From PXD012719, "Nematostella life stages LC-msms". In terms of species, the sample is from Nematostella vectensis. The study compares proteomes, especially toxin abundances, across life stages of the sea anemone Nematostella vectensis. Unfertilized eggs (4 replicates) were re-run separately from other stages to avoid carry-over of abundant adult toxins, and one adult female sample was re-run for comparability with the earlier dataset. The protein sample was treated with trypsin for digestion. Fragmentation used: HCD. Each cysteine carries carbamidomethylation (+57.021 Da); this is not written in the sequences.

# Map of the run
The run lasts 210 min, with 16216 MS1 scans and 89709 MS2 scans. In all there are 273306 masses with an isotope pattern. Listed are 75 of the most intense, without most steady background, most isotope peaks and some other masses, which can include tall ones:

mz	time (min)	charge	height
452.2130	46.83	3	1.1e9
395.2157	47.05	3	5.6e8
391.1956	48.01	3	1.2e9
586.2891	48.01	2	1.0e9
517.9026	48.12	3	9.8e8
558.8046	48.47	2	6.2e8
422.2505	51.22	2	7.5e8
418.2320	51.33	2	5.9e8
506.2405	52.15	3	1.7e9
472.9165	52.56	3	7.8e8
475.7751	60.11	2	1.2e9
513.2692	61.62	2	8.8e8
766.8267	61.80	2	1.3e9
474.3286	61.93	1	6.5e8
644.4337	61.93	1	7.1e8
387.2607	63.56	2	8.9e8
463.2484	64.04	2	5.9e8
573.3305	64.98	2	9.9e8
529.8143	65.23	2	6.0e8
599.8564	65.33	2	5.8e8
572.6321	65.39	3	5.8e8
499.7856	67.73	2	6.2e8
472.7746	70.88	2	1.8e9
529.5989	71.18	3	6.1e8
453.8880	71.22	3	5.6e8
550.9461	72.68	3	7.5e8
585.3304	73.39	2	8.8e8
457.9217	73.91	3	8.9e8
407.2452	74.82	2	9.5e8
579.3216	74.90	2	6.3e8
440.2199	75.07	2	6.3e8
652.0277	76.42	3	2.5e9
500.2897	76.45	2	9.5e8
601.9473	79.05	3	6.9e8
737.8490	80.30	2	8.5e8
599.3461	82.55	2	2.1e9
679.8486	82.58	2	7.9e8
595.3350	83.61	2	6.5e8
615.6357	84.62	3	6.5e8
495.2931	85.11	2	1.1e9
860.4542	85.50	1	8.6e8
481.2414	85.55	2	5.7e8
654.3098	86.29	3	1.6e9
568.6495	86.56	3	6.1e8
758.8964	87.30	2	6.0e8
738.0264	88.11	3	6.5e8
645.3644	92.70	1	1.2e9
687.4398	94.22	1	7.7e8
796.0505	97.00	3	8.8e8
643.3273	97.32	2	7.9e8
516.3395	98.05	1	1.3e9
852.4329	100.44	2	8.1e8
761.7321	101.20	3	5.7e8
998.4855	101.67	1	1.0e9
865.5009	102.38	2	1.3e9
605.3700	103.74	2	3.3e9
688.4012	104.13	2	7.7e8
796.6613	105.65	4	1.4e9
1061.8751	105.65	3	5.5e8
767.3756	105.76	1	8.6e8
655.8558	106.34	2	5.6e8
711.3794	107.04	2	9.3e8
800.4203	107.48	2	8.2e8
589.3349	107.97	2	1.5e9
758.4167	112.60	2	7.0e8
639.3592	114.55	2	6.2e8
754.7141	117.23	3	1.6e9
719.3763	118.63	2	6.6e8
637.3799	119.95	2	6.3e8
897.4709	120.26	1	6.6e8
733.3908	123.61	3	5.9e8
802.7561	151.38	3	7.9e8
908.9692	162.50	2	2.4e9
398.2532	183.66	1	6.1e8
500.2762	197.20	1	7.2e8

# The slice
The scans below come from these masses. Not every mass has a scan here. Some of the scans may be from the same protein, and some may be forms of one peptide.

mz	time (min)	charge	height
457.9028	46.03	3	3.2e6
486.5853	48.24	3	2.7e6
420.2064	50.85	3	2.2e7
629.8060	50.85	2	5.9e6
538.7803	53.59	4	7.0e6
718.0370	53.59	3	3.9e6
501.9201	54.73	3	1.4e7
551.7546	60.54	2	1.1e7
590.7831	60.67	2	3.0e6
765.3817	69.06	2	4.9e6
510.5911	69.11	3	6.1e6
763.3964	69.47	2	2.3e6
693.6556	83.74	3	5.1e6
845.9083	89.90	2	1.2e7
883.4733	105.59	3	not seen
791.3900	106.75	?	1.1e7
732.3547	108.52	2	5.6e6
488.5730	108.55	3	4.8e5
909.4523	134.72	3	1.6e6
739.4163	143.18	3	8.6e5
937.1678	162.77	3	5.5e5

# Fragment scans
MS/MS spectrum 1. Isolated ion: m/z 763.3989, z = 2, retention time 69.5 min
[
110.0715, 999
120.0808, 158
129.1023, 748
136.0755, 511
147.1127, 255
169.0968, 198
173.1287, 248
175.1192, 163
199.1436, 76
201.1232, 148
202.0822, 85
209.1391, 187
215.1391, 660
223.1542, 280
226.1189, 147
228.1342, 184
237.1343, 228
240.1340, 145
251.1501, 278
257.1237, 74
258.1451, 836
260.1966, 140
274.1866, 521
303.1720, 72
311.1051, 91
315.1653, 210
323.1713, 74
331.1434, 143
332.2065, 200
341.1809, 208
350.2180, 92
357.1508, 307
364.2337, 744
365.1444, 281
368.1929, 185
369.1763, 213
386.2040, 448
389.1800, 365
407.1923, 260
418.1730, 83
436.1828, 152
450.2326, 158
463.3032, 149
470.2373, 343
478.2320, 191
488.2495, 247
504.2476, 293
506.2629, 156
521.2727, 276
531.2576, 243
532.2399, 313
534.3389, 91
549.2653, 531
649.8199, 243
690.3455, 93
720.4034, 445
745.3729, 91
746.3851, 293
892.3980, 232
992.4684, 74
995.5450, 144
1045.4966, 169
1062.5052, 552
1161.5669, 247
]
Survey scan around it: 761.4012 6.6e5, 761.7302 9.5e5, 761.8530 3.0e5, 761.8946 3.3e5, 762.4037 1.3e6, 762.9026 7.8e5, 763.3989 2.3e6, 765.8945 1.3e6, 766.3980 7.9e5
Possible peptides:
#1 LLHVAVSDVSDDVR selected as M+1: high
Explained peaks:
175.12	y1 +R
274.19	y2 +V
504.25	y4 +DD
690.35	y6 +VS
892.40	y8 +SD
1062.51	y10 +AV
1161.57	y11 +V
649.82	y12 2+ +H
364.23	b3 +LLH
463.30	b4 +V
534.34	b5 +A
240.13	int. AVS-H2O
258.15	int. AVS
350.22	int. LHV
110.07	immonium H

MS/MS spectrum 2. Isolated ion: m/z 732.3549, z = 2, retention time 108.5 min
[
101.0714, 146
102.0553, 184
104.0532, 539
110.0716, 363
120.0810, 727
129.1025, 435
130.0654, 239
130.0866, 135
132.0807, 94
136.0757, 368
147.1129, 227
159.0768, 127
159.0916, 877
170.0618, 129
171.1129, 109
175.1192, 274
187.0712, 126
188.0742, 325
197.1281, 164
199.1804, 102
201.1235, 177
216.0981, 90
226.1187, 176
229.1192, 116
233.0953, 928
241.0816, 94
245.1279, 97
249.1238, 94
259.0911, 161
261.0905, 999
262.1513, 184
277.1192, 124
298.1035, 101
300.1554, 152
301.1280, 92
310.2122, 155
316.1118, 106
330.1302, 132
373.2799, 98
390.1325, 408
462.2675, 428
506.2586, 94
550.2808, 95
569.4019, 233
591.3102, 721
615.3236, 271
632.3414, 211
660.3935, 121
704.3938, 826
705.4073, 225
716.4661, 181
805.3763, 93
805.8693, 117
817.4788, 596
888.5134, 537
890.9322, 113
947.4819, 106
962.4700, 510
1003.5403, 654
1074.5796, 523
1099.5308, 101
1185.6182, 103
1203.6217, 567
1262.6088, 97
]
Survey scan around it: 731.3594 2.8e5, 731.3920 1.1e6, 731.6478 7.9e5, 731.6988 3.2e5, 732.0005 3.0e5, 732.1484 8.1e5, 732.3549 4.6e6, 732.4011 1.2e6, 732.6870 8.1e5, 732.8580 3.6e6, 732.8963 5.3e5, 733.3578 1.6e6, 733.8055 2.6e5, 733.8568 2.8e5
Possible peptides:
#1 MEEADALIESLSR: very high
Explained peaks:
175.12	y1 +R
262.15	y2 +S
462.27	y4 +SL
591.31	y5 +E
704.39	y6 +I
817.48	y7 +L
888.51	y8 +A
1003.54	y9 +D
1074.58	y10 +A
1203.62	y11 +E
261.09	b2 +ME
390.13	b3 +E
245.13	y2-NH3
1185.62	y11-H2O
233.10	a2
159.08	int. AD-CO
187.07	int. AD
201.12	int. SL
241.08	int. EE-H2O
259.09	int. EE
298.10	int. EAD-H2O
300.16	int. DAL
316.11	int. EAD
330.13	int. EEA
102.06	immonium E
104.05	immonium M
Looks chimeric with: KNEFIPTDLDIRPAPGETSQFPVLIK [z=4] - y1 147.11, y3 373.28, y5 569.40, b5 632.34, y6 716.47

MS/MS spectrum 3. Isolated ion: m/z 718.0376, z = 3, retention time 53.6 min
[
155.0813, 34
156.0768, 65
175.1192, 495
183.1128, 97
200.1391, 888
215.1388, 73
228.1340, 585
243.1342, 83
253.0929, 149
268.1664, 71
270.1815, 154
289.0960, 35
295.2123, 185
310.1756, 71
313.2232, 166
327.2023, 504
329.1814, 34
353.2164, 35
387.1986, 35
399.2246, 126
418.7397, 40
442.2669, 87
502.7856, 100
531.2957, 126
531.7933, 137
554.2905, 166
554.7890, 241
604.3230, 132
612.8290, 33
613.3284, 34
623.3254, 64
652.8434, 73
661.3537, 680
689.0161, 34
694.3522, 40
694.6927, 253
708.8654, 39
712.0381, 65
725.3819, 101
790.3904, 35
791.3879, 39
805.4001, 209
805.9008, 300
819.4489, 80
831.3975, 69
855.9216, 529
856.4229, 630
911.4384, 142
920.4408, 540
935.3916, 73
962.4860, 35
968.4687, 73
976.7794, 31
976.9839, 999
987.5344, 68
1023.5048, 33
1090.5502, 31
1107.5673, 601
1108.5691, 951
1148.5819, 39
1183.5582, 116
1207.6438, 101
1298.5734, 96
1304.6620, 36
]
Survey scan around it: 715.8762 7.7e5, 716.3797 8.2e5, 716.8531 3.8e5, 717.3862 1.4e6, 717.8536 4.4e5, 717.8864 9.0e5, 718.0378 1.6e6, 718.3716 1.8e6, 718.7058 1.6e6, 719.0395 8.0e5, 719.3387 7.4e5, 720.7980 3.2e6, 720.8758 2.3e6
Possible peptides:
#1 AKLETCQPYGPAPVPRPDR: very high
Explained peaks:
175.12	y1 +R
387.20	y3 +PD
418.74	y7 2+
502.79	y9 2+ +PA
531.30	y10 2+ +G
612.83	y11 2+ +Y
661.35	y12 2+ +P
725.38	y13 2+ +Q
855.92	y15 2+ +TC
920.44	y16 2+ +E
976.98	y17 2+ +L
200.14	b2 +AK
313.22	b3 +L
442.27	b4 +E
831.40	b7 +TCQ
805.40	b15 2+
623.33	y5-NH3
819.45	y7-NH3
987.53	y9-NH3
1304.66	y12-NH3
652.84	y12-NH3 2+
968.47	y17-NH3 2+
183.11	b2-NH3
295.21	b3-H2O
712.04	p-H2O 3+
155.08	int. GP
215.14	int. LE-CO
243.13	int. LE
268.17	int. APV
289.10	int. CQ
531.79	y10 2+ isotope
613.33	y11 2+ isotope
805.90	b15 2+ isotope
856.42	y15 2+ isotope

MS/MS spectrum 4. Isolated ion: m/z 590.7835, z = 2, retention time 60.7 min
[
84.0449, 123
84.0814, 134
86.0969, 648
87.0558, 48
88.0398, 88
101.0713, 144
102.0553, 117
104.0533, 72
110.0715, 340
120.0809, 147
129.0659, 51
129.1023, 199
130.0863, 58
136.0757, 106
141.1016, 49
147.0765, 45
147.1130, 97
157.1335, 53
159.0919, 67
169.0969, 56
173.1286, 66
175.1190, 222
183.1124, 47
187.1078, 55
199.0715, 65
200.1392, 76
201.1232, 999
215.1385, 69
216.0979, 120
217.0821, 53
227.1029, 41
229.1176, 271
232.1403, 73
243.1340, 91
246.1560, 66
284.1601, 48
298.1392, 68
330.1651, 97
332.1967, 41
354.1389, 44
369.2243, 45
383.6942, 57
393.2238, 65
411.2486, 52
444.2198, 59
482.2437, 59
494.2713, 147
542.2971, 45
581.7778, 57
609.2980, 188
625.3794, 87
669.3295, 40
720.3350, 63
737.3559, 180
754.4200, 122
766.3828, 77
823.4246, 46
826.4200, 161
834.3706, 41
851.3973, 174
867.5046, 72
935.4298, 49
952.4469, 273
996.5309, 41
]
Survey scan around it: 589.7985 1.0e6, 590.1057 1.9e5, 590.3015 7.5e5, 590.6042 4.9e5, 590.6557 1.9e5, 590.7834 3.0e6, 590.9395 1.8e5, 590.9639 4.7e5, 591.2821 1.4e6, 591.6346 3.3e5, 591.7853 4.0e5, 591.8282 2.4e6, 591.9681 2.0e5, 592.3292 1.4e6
Possible peptides:
#1 DITNQDTFAR: very high
Explained peaks:
175.12	y1 +R
246.16	y2 +A
393.22	y3 +F
494.27	y4 +T
609.30	y5 +D
737.36	y6 +Q
851.40	y7 +N
952.45	y8 +T
229.12	b2 +DI
330.17	b3 +T
720.34	y6-NH3
834.37	y7-NH3
88.04	a1
201.12	a2
581.78	p-H2O 2+
199.07	int. DT-H2O
215.14	int. IT
216.10	int. TN
217.08	int. DT
84.04	immonium Q-NH3
86.10	immonium L/I
87.06	immonium N
101.07	immonium Q
120.08	immonium F

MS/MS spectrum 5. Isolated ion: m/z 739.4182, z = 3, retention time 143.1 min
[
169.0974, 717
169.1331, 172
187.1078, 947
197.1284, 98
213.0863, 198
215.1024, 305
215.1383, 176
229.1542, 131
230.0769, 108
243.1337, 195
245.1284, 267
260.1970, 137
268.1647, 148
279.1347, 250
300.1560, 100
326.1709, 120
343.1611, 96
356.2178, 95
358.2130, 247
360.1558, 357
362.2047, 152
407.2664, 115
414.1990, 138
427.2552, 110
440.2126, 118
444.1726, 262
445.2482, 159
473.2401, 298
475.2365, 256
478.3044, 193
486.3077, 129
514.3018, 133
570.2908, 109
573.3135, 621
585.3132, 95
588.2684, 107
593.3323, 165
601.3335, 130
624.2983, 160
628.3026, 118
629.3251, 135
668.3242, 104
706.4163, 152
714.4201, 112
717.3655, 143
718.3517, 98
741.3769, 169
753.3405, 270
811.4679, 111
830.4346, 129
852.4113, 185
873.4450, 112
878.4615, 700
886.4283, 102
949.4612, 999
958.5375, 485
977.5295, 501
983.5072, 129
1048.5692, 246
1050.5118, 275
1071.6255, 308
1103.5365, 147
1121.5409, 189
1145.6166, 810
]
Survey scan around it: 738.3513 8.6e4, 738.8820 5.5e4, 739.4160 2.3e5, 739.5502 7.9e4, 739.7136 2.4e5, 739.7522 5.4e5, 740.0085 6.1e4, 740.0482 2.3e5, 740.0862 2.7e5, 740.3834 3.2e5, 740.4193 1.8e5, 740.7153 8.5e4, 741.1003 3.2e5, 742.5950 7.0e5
Possible peptides:
#1 LKPFIPDFIPAVGDIDAFIK: very high
Explained peaks:
260.20	y2 +IK
407.27	y3 +F
478.30	y4 +A
593.33	y5 +D
706.42	y6 +I
878.46	y8 +GD
977.53	y9 +V
1048.57	y10 +A
1145.62	y11 +P
573.31	y11 2+
486.31	b4
811.47	b7 +IPD
958.54	b8 +F
1071.63	b9 +I
268.16	int. PAV
300.16	int. IDA
326.17	int. IPD
343.16	int. AVGD
358.21	int. PFI
360.16	int. PDF
440.21	int. PAVGD
473.24	int. FIPD
570.29	int. PFIPD
717.37	int. PFIPDF
Looks chimeric with: DVNDIALIELATPVEFDSAGK [z=3] - b2 215.10, y4 362.20, b4 444.17, y6 624.30, b7 741.38, y7 753.34, y8 852.41, y9 949.46, b9 983.51, y10 1050.51, y11 1121.54

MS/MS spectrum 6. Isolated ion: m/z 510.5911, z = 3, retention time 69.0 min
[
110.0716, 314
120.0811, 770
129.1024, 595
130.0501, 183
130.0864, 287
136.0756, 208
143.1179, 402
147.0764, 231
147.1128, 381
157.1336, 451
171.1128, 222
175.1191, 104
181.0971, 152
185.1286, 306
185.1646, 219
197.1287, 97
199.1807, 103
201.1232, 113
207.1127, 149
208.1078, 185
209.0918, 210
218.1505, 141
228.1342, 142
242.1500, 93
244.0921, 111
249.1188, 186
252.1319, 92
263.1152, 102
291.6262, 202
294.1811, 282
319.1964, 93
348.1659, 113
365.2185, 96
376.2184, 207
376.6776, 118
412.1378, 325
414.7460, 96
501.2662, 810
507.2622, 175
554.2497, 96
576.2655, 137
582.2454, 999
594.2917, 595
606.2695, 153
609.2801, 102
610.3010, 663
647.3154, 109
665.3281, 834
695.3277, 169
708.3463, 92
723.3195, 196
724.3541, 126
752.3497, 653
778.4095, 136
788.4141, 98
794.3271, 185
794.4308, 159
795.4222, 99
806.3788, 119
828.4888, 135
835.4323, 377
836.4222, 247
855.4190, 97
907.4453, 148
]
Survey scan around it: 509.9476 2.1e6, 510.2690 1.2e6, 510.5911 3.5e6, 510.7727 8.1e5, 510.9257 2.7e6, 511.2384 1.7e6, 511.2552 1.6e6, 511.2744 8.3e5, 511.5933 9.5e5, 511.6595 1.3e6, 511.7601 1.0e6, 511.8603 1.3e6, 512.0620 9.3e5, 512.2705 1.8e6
Possible peptides:
#1 HGGCLGLGLASMGTAK: very high
Explained peaks:
147.11	y1 +K
218.15	y2 +A
319.20	y3 +T
376.22	y4 +G
507.26	y5 +M
594.29	y6 +S
665.33	y7 +A
778.41	y8 +L
835.43	y9 +G
412.14	b4
263.12	b5 2+ +L
582.25	b6 +G
291.63	b6 2+
695.33	b7 +L
348.17	b7 2+
752.35	b8 +G
376.68	b8 2+
129.10	y1-H2O
130.09	y1-NH3
201.12	y2-NH3
647.32	y7-H2O
554.25	a6
724.35	a8
143.12	int. LG-CO
157.13	int. LA-CO
171.11	int. LG
185.13	int. LA
228.13	int. GLG
242.15	int. GLA
110.07	immonium H

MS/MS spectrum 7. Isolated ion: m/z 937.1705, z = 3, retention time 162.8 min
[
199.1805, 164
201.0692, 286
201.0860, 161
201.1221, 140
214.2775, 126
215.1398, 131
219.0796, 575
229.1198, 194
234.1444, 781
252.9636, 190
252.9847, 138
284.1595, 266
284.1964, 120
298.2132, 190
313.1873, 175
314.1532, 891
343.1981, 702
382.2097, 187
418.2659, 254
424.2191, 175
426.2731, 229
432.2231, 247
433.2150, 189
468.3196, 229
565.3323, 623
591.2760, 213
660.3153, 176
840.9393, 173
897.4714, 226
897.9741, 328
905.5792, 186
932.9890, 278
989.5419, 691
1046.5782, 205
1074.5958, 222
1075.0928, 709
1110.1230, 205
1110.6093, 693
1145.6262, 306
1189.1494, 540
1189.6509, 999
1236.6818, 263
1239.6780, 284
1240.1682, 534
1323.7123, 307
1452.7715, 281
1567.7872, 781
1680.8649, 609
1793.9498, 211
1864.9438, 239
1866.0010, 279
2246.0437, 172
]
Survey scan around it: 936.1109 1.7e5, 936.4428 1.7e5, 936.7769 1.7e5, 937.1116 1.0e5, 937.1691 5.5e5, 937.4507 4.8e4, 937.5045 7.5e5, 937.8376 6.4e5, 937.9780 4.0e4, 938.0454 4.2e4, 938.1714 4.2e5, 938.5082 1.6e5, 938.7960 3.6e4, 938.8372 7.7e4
Possible peptides:
#1 MSLTSAAGILALLDESESDLKVFALSK: very high
Explained peaks:
234.14	y2 +SK
418.27	y4 +AL
565.33	y5 +F
905.58	y8 +LKV
1236.68	y11 +ESD
1323.71	y12 +S
1452.77	y13 +E
1567.79	y14 +D
1680.86	y15 +L
840.94	y15 2+
1793.95	y16 +L
897.47	y16 2+
932.99	y17 2+ +A
989.54	y18 2+ +L
1074.60	y20 2+ +GI
1110.12	y21 2+ +A
1145.63	y22 2+ +A
1189.15	y23 2+ +S
1239.68	y24 2+ +T
219.08	b2 +MS
433.22	b4 +LT
591.28	b6 +SA
201.12	y4-NH3 2+
201.07	b2-H2O
314.15	b3-H2O
215.14	int. LT
229.12	int. LD
284.20	int. GIL
298.21	int. ILA
313.19	int. AAGI
897.97	y16 2+ isotope
1189.65	y23 2+ isotope

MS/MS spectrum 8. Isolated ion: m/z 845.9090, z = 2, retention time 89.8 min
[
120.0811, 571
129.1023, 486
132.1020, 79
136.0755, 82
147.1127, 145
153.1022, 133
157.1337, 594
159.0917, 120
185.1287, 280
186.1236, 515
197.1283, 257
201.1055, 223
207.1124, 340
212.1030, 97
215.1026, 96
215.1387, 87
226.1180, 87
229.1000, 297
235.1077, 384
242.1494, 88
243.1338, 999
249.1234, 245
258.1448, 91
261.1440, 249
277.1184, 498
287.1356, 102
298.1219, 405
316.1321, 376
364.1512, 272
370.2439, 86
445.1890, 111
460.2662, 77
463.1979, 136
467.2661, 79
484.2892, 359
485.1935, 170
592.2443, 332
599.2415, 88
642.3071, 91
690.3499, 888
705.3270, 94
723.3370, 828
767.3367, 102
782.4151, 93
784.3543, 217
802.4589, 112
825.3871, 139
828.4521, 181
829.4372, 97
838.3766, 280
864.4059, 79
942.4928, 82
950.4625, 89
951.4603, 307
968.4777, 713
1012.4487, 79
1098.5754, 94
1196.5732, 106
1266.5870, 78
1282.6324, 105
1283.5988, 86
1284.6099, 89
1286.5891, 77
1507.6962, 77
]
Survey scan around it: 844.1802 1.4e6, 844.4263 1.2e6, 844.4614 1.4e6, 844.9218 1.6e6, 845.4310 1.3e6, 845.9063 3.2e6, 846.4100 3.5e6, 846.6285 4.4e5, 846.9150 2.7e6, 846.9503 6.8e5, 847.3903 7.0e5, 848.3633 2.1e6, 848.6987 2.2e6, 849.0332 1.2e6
Possible peptides:
#1 AIGKNPSNGEPMSFEL: very high
Explained peaks:
132.10	y1 +L
261.14	y2 +E
723.34	y6
185.13	b2 +AI
242.15	b3 +G
370.24	b4 +K
484.29	b5 +N
782.42	b8 +PSN
968.48	b10 +GE
1196.57	b12 +PM
1283.60	b13 +S
642.31	b13 2+
243.13	y2-H2O
705.33	y6-H2O
467.27	b5-NH3
950.46	b10-H2O
951.46	b10-NH3
1266.59	b13-NH3
157.13	a2
298.12	int. PMS-H2O
316.13	int. PMS
364.15	int. SFE
463.20	int. PMSF
592.24	int. PMSFE
120.08	immonium F
1284.61	b13 isotope

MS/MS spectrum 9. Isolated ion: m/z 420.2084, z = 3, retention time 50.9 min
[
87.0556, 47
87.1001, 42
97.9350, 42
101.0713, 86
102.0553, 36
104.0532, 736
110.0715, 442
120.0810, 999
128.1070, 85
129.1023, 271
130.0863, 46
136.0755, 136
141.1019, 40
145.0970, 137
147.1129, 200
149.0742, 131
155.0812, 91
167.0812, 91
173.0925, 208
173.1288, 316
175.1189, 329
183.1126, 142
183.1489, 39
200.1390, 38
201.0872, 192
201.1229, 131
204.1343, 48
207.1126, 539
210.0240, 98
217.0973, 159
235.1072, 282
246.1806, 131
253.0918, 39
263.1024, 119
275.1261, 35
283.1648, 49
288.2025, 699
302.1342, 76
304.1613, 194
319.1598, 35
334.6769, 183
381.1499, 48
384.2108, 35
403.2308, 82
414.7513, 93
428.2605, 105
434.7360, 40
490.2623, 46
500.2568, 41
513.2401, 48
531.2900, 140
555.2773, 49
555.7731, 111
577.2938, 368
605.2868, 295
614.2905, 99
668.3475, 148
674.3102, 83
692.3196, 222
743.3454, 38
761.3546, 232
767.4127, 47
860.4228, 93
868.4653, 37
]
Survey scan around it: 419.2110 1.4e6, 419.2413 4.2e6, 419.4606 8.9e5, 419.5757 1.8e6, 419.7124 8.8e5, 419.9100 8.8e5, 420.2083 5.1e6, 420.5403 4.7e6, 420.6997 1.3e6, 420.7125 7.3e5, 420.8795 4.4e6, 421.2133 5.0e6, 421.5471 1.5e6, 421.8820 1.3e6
Possible peptides:
#1 MQMTVHQDIR: high
Explained peaks:
175.12	y1 +R
288.20	y2 +I
403.23	y3 +D
531.29	y4 +Q
668.35	y5 +H
334.68	y5 2+
767.41	y6 +V
384.21	y6 2+
868.47	y7 +T
434.74	y7 2+
500.26	y8 2+ +M
555.28	y9-H2O 2+
555.77	y9-NH3 2+
381.15	int. HQD
101.07	immonium Q
104.05	immonium M
110.07	immonium H

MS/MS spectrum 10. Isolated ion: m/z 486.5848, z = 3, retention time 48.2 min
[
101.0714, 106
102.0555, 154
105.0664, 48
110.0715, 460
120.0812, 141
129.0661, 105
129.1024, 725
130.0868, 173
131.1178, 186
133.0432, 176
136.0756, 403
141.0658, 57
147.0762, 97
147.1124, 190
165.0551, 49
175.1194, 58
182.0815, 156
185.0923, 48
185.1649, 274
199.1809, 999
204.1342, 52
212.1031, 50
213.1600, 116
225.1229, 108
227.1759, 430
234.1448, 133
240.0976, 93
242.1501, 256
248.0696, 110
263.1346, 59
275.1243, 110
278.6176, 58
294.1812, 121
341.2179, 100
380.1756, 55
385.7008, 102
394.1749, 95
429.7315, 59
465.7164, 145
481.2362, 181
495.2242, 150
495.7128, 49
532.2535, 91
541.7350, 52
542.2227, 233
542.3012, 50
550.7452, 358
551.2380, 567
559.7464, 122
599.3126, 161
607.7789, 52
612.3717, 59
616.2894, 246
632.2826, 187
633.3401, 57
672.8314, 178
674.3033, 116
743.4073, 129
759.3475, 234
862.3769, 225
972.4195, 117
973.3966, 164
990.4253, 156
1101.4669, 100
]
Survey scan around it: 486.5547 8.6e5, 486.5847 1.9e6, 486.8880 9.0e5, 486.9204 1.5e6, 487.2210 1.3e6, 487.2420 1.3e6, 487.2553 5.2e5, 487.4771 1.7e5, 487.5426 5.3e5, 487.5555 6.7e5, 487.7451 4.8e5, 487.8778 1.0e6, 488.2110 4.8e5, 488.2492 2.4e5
Possible peptides:
#1 ILIQQTEHTCSK: very high
Explained peaks:
147.11	y1 +K
234.14	y2 +S
394.17	y3 +C
495.22	y4 +T
632.28	y5 +H
862.38	y7 +TE
990.43	y8 +Q
495.71	y8 2+
559.75	y9 2+ +Q
616.29	y10 2+ +I
672.83	y11 2+ +L
227.18	b2 +IL
129.10	y1-H2O
130.09	y1-NH3
972.42	y8-H2O
973.40	y8-NH3
1101.47	y9-NH3
550.75	y9-H2O 2+
551.24	y9-NH3 2+
607.78	y10-NH3 2+
199.18	a2
242.15	int. IQ
248.07	int. CS
101.07	immonium Q
102.06	immonium E
110.07	immonium H
133.04	immonium C(cam)

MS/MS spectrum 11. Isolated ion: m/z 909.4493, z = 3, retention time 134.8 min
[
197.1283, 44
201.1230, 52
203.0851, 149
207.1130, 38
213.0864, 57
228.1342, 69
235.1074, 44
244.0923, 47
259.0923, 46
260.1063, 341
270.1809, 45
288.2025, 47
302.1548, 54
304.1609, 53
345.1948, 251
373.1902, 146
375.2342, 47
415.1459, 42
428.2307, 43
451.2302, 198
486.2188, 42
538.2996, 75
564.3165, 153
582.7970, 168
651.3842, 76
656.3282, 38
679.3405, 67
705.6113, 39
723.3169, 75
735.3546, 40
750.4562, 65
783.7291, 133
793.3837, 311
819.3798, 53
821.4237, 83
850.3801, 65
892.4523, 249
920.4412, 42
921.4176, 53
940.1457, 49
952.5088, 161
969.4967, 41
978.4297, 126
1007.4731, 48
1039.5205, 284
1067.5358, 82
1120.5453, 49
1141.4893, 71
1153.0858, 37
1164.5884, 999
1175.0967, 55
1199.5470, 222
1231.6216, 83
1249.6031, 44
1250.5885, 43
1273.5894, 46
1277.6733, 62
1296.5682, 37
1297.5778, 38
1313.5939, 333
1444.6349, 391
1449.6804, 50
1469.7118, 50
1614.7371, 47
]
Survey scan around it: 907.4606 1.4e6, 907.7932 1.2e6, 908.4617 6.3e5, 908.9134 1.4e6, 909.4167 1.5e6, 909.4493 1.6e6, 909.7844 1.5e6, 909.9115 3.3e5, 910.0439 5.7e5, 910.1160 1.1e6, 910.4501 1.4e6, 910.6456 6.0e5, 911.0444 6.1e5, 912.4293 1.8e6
Possible peptides:
#1 GIVQEEYTSLEEALPDSDVLYVTR: very high
Explained peaks:
375.23	y3 +VTR
538.30	y4 +Y
651.38	y5 +L
750.46	y6 +V
952.51	y8 +SD
1067.54	y9 +D
1164.59	y10 +P
582.80	y10 2+
1277.67	y11 +L
270.18	b3 +GIV
656.33	b6 +QEE
819.38	b7 +Y
920.44	b8 +T
1007.47	b9 +S
1120.55	b10 +L
1249.60	b11 +E
1449.68	b13 +EA
415.15	int. PDSD
486.22	int. VQEE
Looks chimeric with: AMGIMNCFVNDIFER [z=2] - b2 203.09, b3 260.11, y2 304.16, b4 373.19, y3 451.23, y4 564.32, y5 679.34, y6 793.38, y7 892.45, y8 1039.52, y9 1199.55, y10 1313.59, y11 1444.63, y13 1614.74

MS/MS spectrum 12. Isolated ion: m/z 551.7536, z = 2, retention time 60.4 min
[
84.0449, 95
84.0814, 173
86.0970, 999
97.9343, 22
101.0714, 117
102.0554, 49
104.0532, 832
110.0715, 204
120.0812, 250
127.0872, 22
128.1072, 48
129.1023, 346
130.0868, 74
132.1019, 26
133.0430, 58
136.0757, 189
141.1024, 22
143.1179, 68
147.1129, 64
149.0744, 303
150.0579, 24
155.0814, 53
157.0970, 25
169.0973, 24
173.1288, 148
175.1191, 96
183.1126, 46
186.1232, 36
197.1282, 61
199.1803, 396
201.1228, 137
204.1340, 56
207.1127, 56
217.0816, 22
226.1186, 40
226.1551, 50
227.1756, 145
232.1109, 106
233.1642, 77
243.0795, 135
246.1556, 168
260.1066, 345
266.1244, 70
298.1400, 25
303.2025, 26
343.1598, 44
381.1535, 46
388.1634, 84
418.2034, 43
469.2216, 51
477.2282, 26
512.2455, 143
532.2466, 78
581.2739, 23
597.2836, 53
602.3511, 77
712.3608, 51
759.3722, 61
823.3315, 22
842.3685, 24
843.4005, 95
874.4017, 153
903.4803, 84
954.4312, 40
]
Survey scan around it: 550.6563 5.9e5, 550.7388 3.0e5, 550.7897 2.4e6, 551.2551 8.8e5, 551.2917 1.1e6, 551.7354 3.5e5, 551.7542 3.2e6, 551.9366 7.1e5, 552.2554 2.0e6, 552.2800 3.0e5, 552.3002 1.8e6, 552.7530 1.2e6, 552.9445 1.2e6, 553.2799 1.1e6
Possible peptides:
#1 MQMTVHQDI: low
Explained peaks:
132.10	y1 +I
512.25	y4 +HQD
712.36	y6 +TV
843.40	y7 +M
260.11	b2 +MQ
954.43	y8-NH3
477.23	y8-H2O 2+
243.08	b2-NH3
232.11	a2
381.15	int. HQD
469.22	int. MTVH
84.04	immonium Q-NH3
86.10	immonium L/I
101.07	immonium Q
104.05	immonium M
110.07	immonium H

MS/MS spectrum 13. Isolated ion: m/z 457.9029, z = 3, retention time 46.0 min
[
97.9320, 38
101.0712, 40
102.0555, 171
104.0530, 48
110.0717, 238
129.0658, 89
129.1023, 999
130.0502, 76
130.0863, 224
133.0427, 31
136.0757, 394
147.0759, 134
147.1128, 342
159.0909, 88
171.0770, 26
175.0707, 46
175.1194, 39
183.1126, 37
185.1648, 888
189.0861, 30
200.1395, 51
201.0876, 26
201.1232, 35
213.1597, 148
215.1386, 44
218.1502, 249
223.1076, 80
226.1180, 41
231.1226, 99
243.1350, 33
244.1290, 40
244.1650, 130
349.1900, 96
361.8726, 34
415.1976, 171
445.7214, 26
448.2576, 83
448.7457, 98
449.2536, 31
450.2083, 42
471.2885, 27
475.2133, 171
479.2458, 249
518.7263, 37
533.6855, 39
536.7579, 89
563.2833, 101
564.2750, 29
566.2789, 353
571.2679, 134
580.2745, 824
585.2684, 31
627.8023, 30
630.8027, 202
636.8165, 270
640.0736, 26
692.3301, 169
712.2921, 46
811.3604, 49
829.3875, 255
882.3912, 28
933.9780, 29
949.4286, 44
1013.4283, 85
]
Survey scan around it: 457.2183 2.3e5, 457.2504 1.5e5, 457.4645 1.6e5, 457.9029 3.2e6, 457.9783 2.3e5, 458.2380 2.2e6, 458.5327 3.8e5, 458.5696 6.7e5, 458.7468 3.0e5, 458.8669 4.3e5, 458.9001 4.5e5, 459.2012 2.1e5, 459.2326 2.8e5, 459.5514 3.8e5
Possible peptides:
#1 VISDKHEDVMAK: very high
Explained peaks:
147.11	y1 +K
218.15	y2 +A
349.19	y3 +M
448.26	y4 +V
563.28	y5 +D
692.33	y6 +E
829.39	y7 +H
415.20	y7 2+
479.25	y8 2+ +K
536.76	y9 2+ +D
580.27	y10 2+ +S
636.82	y11 2+ +I
213.16	b2 +VI
129.10	y1-H2O
130.09	y1-NH3
200.14	y2-H2O
201.12	y2-NH3
571.27	y10-H2O 2+
185.16	a2
244.13	int. DK
102.06	immonium E
104.05	immonium M
110.07	immonium H

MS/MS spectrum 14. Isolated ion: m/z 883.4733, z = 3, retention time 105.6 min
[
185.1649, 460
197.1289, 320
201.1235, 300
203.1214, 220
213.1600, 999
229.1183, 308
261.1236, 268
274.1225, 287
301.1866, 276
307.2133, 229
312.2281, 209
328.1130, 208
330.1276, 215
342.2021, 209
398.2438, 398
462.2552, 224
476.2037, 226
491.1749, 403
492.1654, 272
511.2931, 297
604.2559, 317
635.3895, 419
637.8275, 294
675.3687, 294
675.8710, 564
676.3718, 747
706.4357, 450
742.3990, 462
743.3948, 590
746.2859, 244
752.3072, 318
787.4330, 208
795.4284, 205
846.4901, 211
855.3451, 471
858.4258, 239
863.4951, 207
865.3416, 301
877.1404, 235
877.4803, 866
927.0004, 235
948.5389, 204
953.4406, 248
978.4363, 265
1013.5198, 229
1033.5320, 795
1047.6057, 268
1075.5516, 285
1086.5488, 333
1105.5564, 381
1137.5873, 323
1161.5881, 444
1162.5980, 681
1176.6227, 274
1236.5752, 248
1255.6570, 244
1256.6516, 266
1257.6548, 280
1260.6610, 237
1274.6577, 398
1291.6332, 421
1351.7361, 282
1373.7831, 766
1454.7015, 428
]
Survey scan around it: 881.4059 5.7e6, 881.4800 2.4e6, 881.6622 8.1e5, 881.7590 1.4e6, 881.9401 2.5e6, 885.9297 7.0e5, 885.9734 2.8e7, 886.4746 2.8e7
Possible peptides:
#1 KPVINAGDGVGEHPTQALLDVFTIR selected as M+1: high
#2 KPVINAGDGVGEHPTQ(+0.98)ALLDVFTIR: very low
The 1 Da shift has two readings: isotope or deamidation.
Explained peaks, assuming the first:
635.39	y5
863.50	y7 +LD
1047.61	y9 +AL
1373.78	y12 +PTQ
927.00	y17 2+
1105.56	y21 2+
795.43	b8
1137.59	b12
1274.66	b13 +H
637.83	b13 2+
307.21	b3-H2O
1256.65	b13-H2O
877.14	p-H2O 3+
877.48	p-NH3 3+
342.20	int. LLD
1257.65	b13-H2O isotope

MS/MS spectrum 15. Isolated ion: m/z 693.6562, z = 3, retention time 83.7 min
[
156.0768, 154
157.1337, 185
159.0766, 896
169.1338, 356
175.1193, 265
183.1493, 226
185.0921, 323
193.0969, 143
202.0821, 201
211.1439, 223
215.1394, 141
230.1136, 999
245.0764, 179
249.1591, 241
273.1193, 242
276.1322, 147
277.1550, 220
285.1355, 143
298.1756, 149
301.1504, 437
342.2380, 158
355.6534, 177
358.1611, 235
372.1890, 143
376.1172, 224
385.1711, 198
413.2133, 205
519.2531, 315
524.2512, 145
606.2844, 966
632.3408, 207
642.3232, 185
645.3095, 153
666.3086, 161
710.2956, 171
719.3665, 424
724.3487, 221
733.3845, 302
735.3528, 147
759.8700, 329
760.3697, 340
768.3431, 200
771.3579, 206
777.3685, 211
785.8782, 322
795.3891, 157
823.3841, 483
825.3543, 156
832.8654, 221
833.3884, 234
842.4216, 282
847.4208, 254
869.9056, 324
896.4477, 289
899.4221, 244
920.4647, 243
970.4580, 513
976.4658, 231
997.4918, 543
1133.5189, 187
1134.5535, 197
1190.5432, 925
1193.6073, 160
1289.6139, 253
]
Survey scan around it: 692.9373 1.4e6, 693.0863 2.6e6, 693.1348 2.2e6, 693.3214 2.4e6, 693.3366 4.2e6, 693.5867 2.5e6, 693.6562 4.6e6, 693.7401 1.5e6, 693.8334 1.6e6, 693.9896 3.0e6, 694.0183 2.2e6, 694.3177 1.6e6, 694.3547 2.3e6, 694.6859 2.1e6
Possible peptides:
#1 SAAAIEDMVGYAQETQHEK selected as M+1: very high
Explained peaks:
413.21	y3 +HEK
642.32	y5 +TQ
771.36	y6 +E
899.42	y7 +Q
970.46	y8 +A
1133.52	y9 +Y
1190.54	y10 +G
1289.61	y11 +V
645.31	y11 2+
768.34	y13 2+ +DM
832.87	y14 2+ +E
159.08	b2 +SA
230.11	b3 +A
301.15	b4 +A
524.25	y4-NH3
358.16	int. IED
376.12	int. EDM

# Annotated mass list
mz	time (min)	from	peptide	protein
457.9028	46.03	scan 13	VISDKHEDVMAK	26S proteasome non-ATPase regulatory subunit 1 (A7SUA4)
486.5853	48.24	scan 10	ILIQQTEHTCSK	26S proteasome non-ATPase regulatory subunit 1 (A7SUA4)
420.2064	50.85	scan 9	MQMTVHQDIR	Uncharacterized protein (A7SRM2)
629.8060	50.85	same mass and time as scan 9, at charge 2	MQMTVHQDIR	Uncharacterized protein (A7SRM2)
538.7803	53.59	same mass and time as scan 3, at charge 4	AKLETCQPYGPAPVPRPDR	Uncharacterized protein (A7SRM2)
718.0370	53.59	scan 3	AKLETCQPYGPAPVPRPDR	Uncharacterized protein (A7SRM2)
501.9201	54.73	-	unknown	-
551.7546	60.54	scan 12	MQMTVHQDI (uncertain)	Uncharacterized protein (A7SRM2), if the peptide is right
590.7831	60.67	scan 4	DITNQDTFAR	small monomeric GTPase (A7RG79)
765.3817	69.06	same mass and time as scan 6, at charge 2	HGGCLGLGLASMGTAK	26S proteasome non-ATPase regulatory subunit 1 (A7SUA4)
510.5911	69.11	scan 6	HGGCLGLGLASMGTAK	26S proteasome non-ATPase regulatory subunit 1 (A7SUA4)
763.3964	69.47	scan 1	LLHVAVSDVSDDVR selected as M+1	26S proteasome non-ATPase regulatory subunit 1 (A7SUA4)
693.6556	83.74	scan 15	SAAAIEDMVGYAQETQHEK selected as M+1	26S proteasome non-ATPase regulatory subunit 1 (A7SUA4)
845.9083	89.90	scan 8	AIGKNPSNGEPMSFEL	Uncharacterized protein (A7SRM2)
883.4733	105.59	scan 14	KPVINAGDGVGEHPTQALLDVFTIR selected as M+1	Multifunctional protein CAD (A7SF31)
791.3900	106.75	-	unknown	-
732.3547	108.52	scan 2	MEEADALIESLSR	a variant or close relative of 26S proteasome non-ATPase regulatory subunit 1 (A7SUA4)
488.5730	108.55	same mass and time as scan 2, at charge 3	MEEADALIESLSR	a variant or close relative of 26S proteasome non-ATPase regulatory subunit 1 (A7SUA4)
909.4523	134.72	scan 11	GIVQEEYTSLEEALPDSDVLYVTR	Multifunctional protein CAD (A7SF31)
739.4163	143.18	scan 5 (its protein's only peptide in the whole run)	LKPFIPDFIPAVGDIDAFIK	Intraflagellar transport protein 46 homolog (A7SW83) (rests on one peptide)
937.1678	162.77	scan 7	MSLTSAAGILALLDESESDLKVFALSK	26S proteasome non-ATPase regulatory subunit 1 (A7SUA4)

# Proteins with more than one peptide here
- Scans 1, 2, 6, 7, 10, 13 and 15: 7 peptides of 26S proteasome non-ATPase regulatory subunit 1 (NEMVEDRAFT_v1g193603, A7SUA4) or of its close relatives.
- Scans 3, 8 and 9: 3 peptides of Uncharacterized protein (NEMVEDRAFT_v1g246962, A7SRM2). These scans cover residues 73-82, 161-179 and 185-200 of its 275 residues. Scan 12 may belong here too.
- Scans 11 and 14: 2 peptides of Multifunctional protein CAD (NEMVEDRAFT_v1g189113, A7SF31). These scans cover residues 2026-2050 and 2109-2132 of its 2213 residues.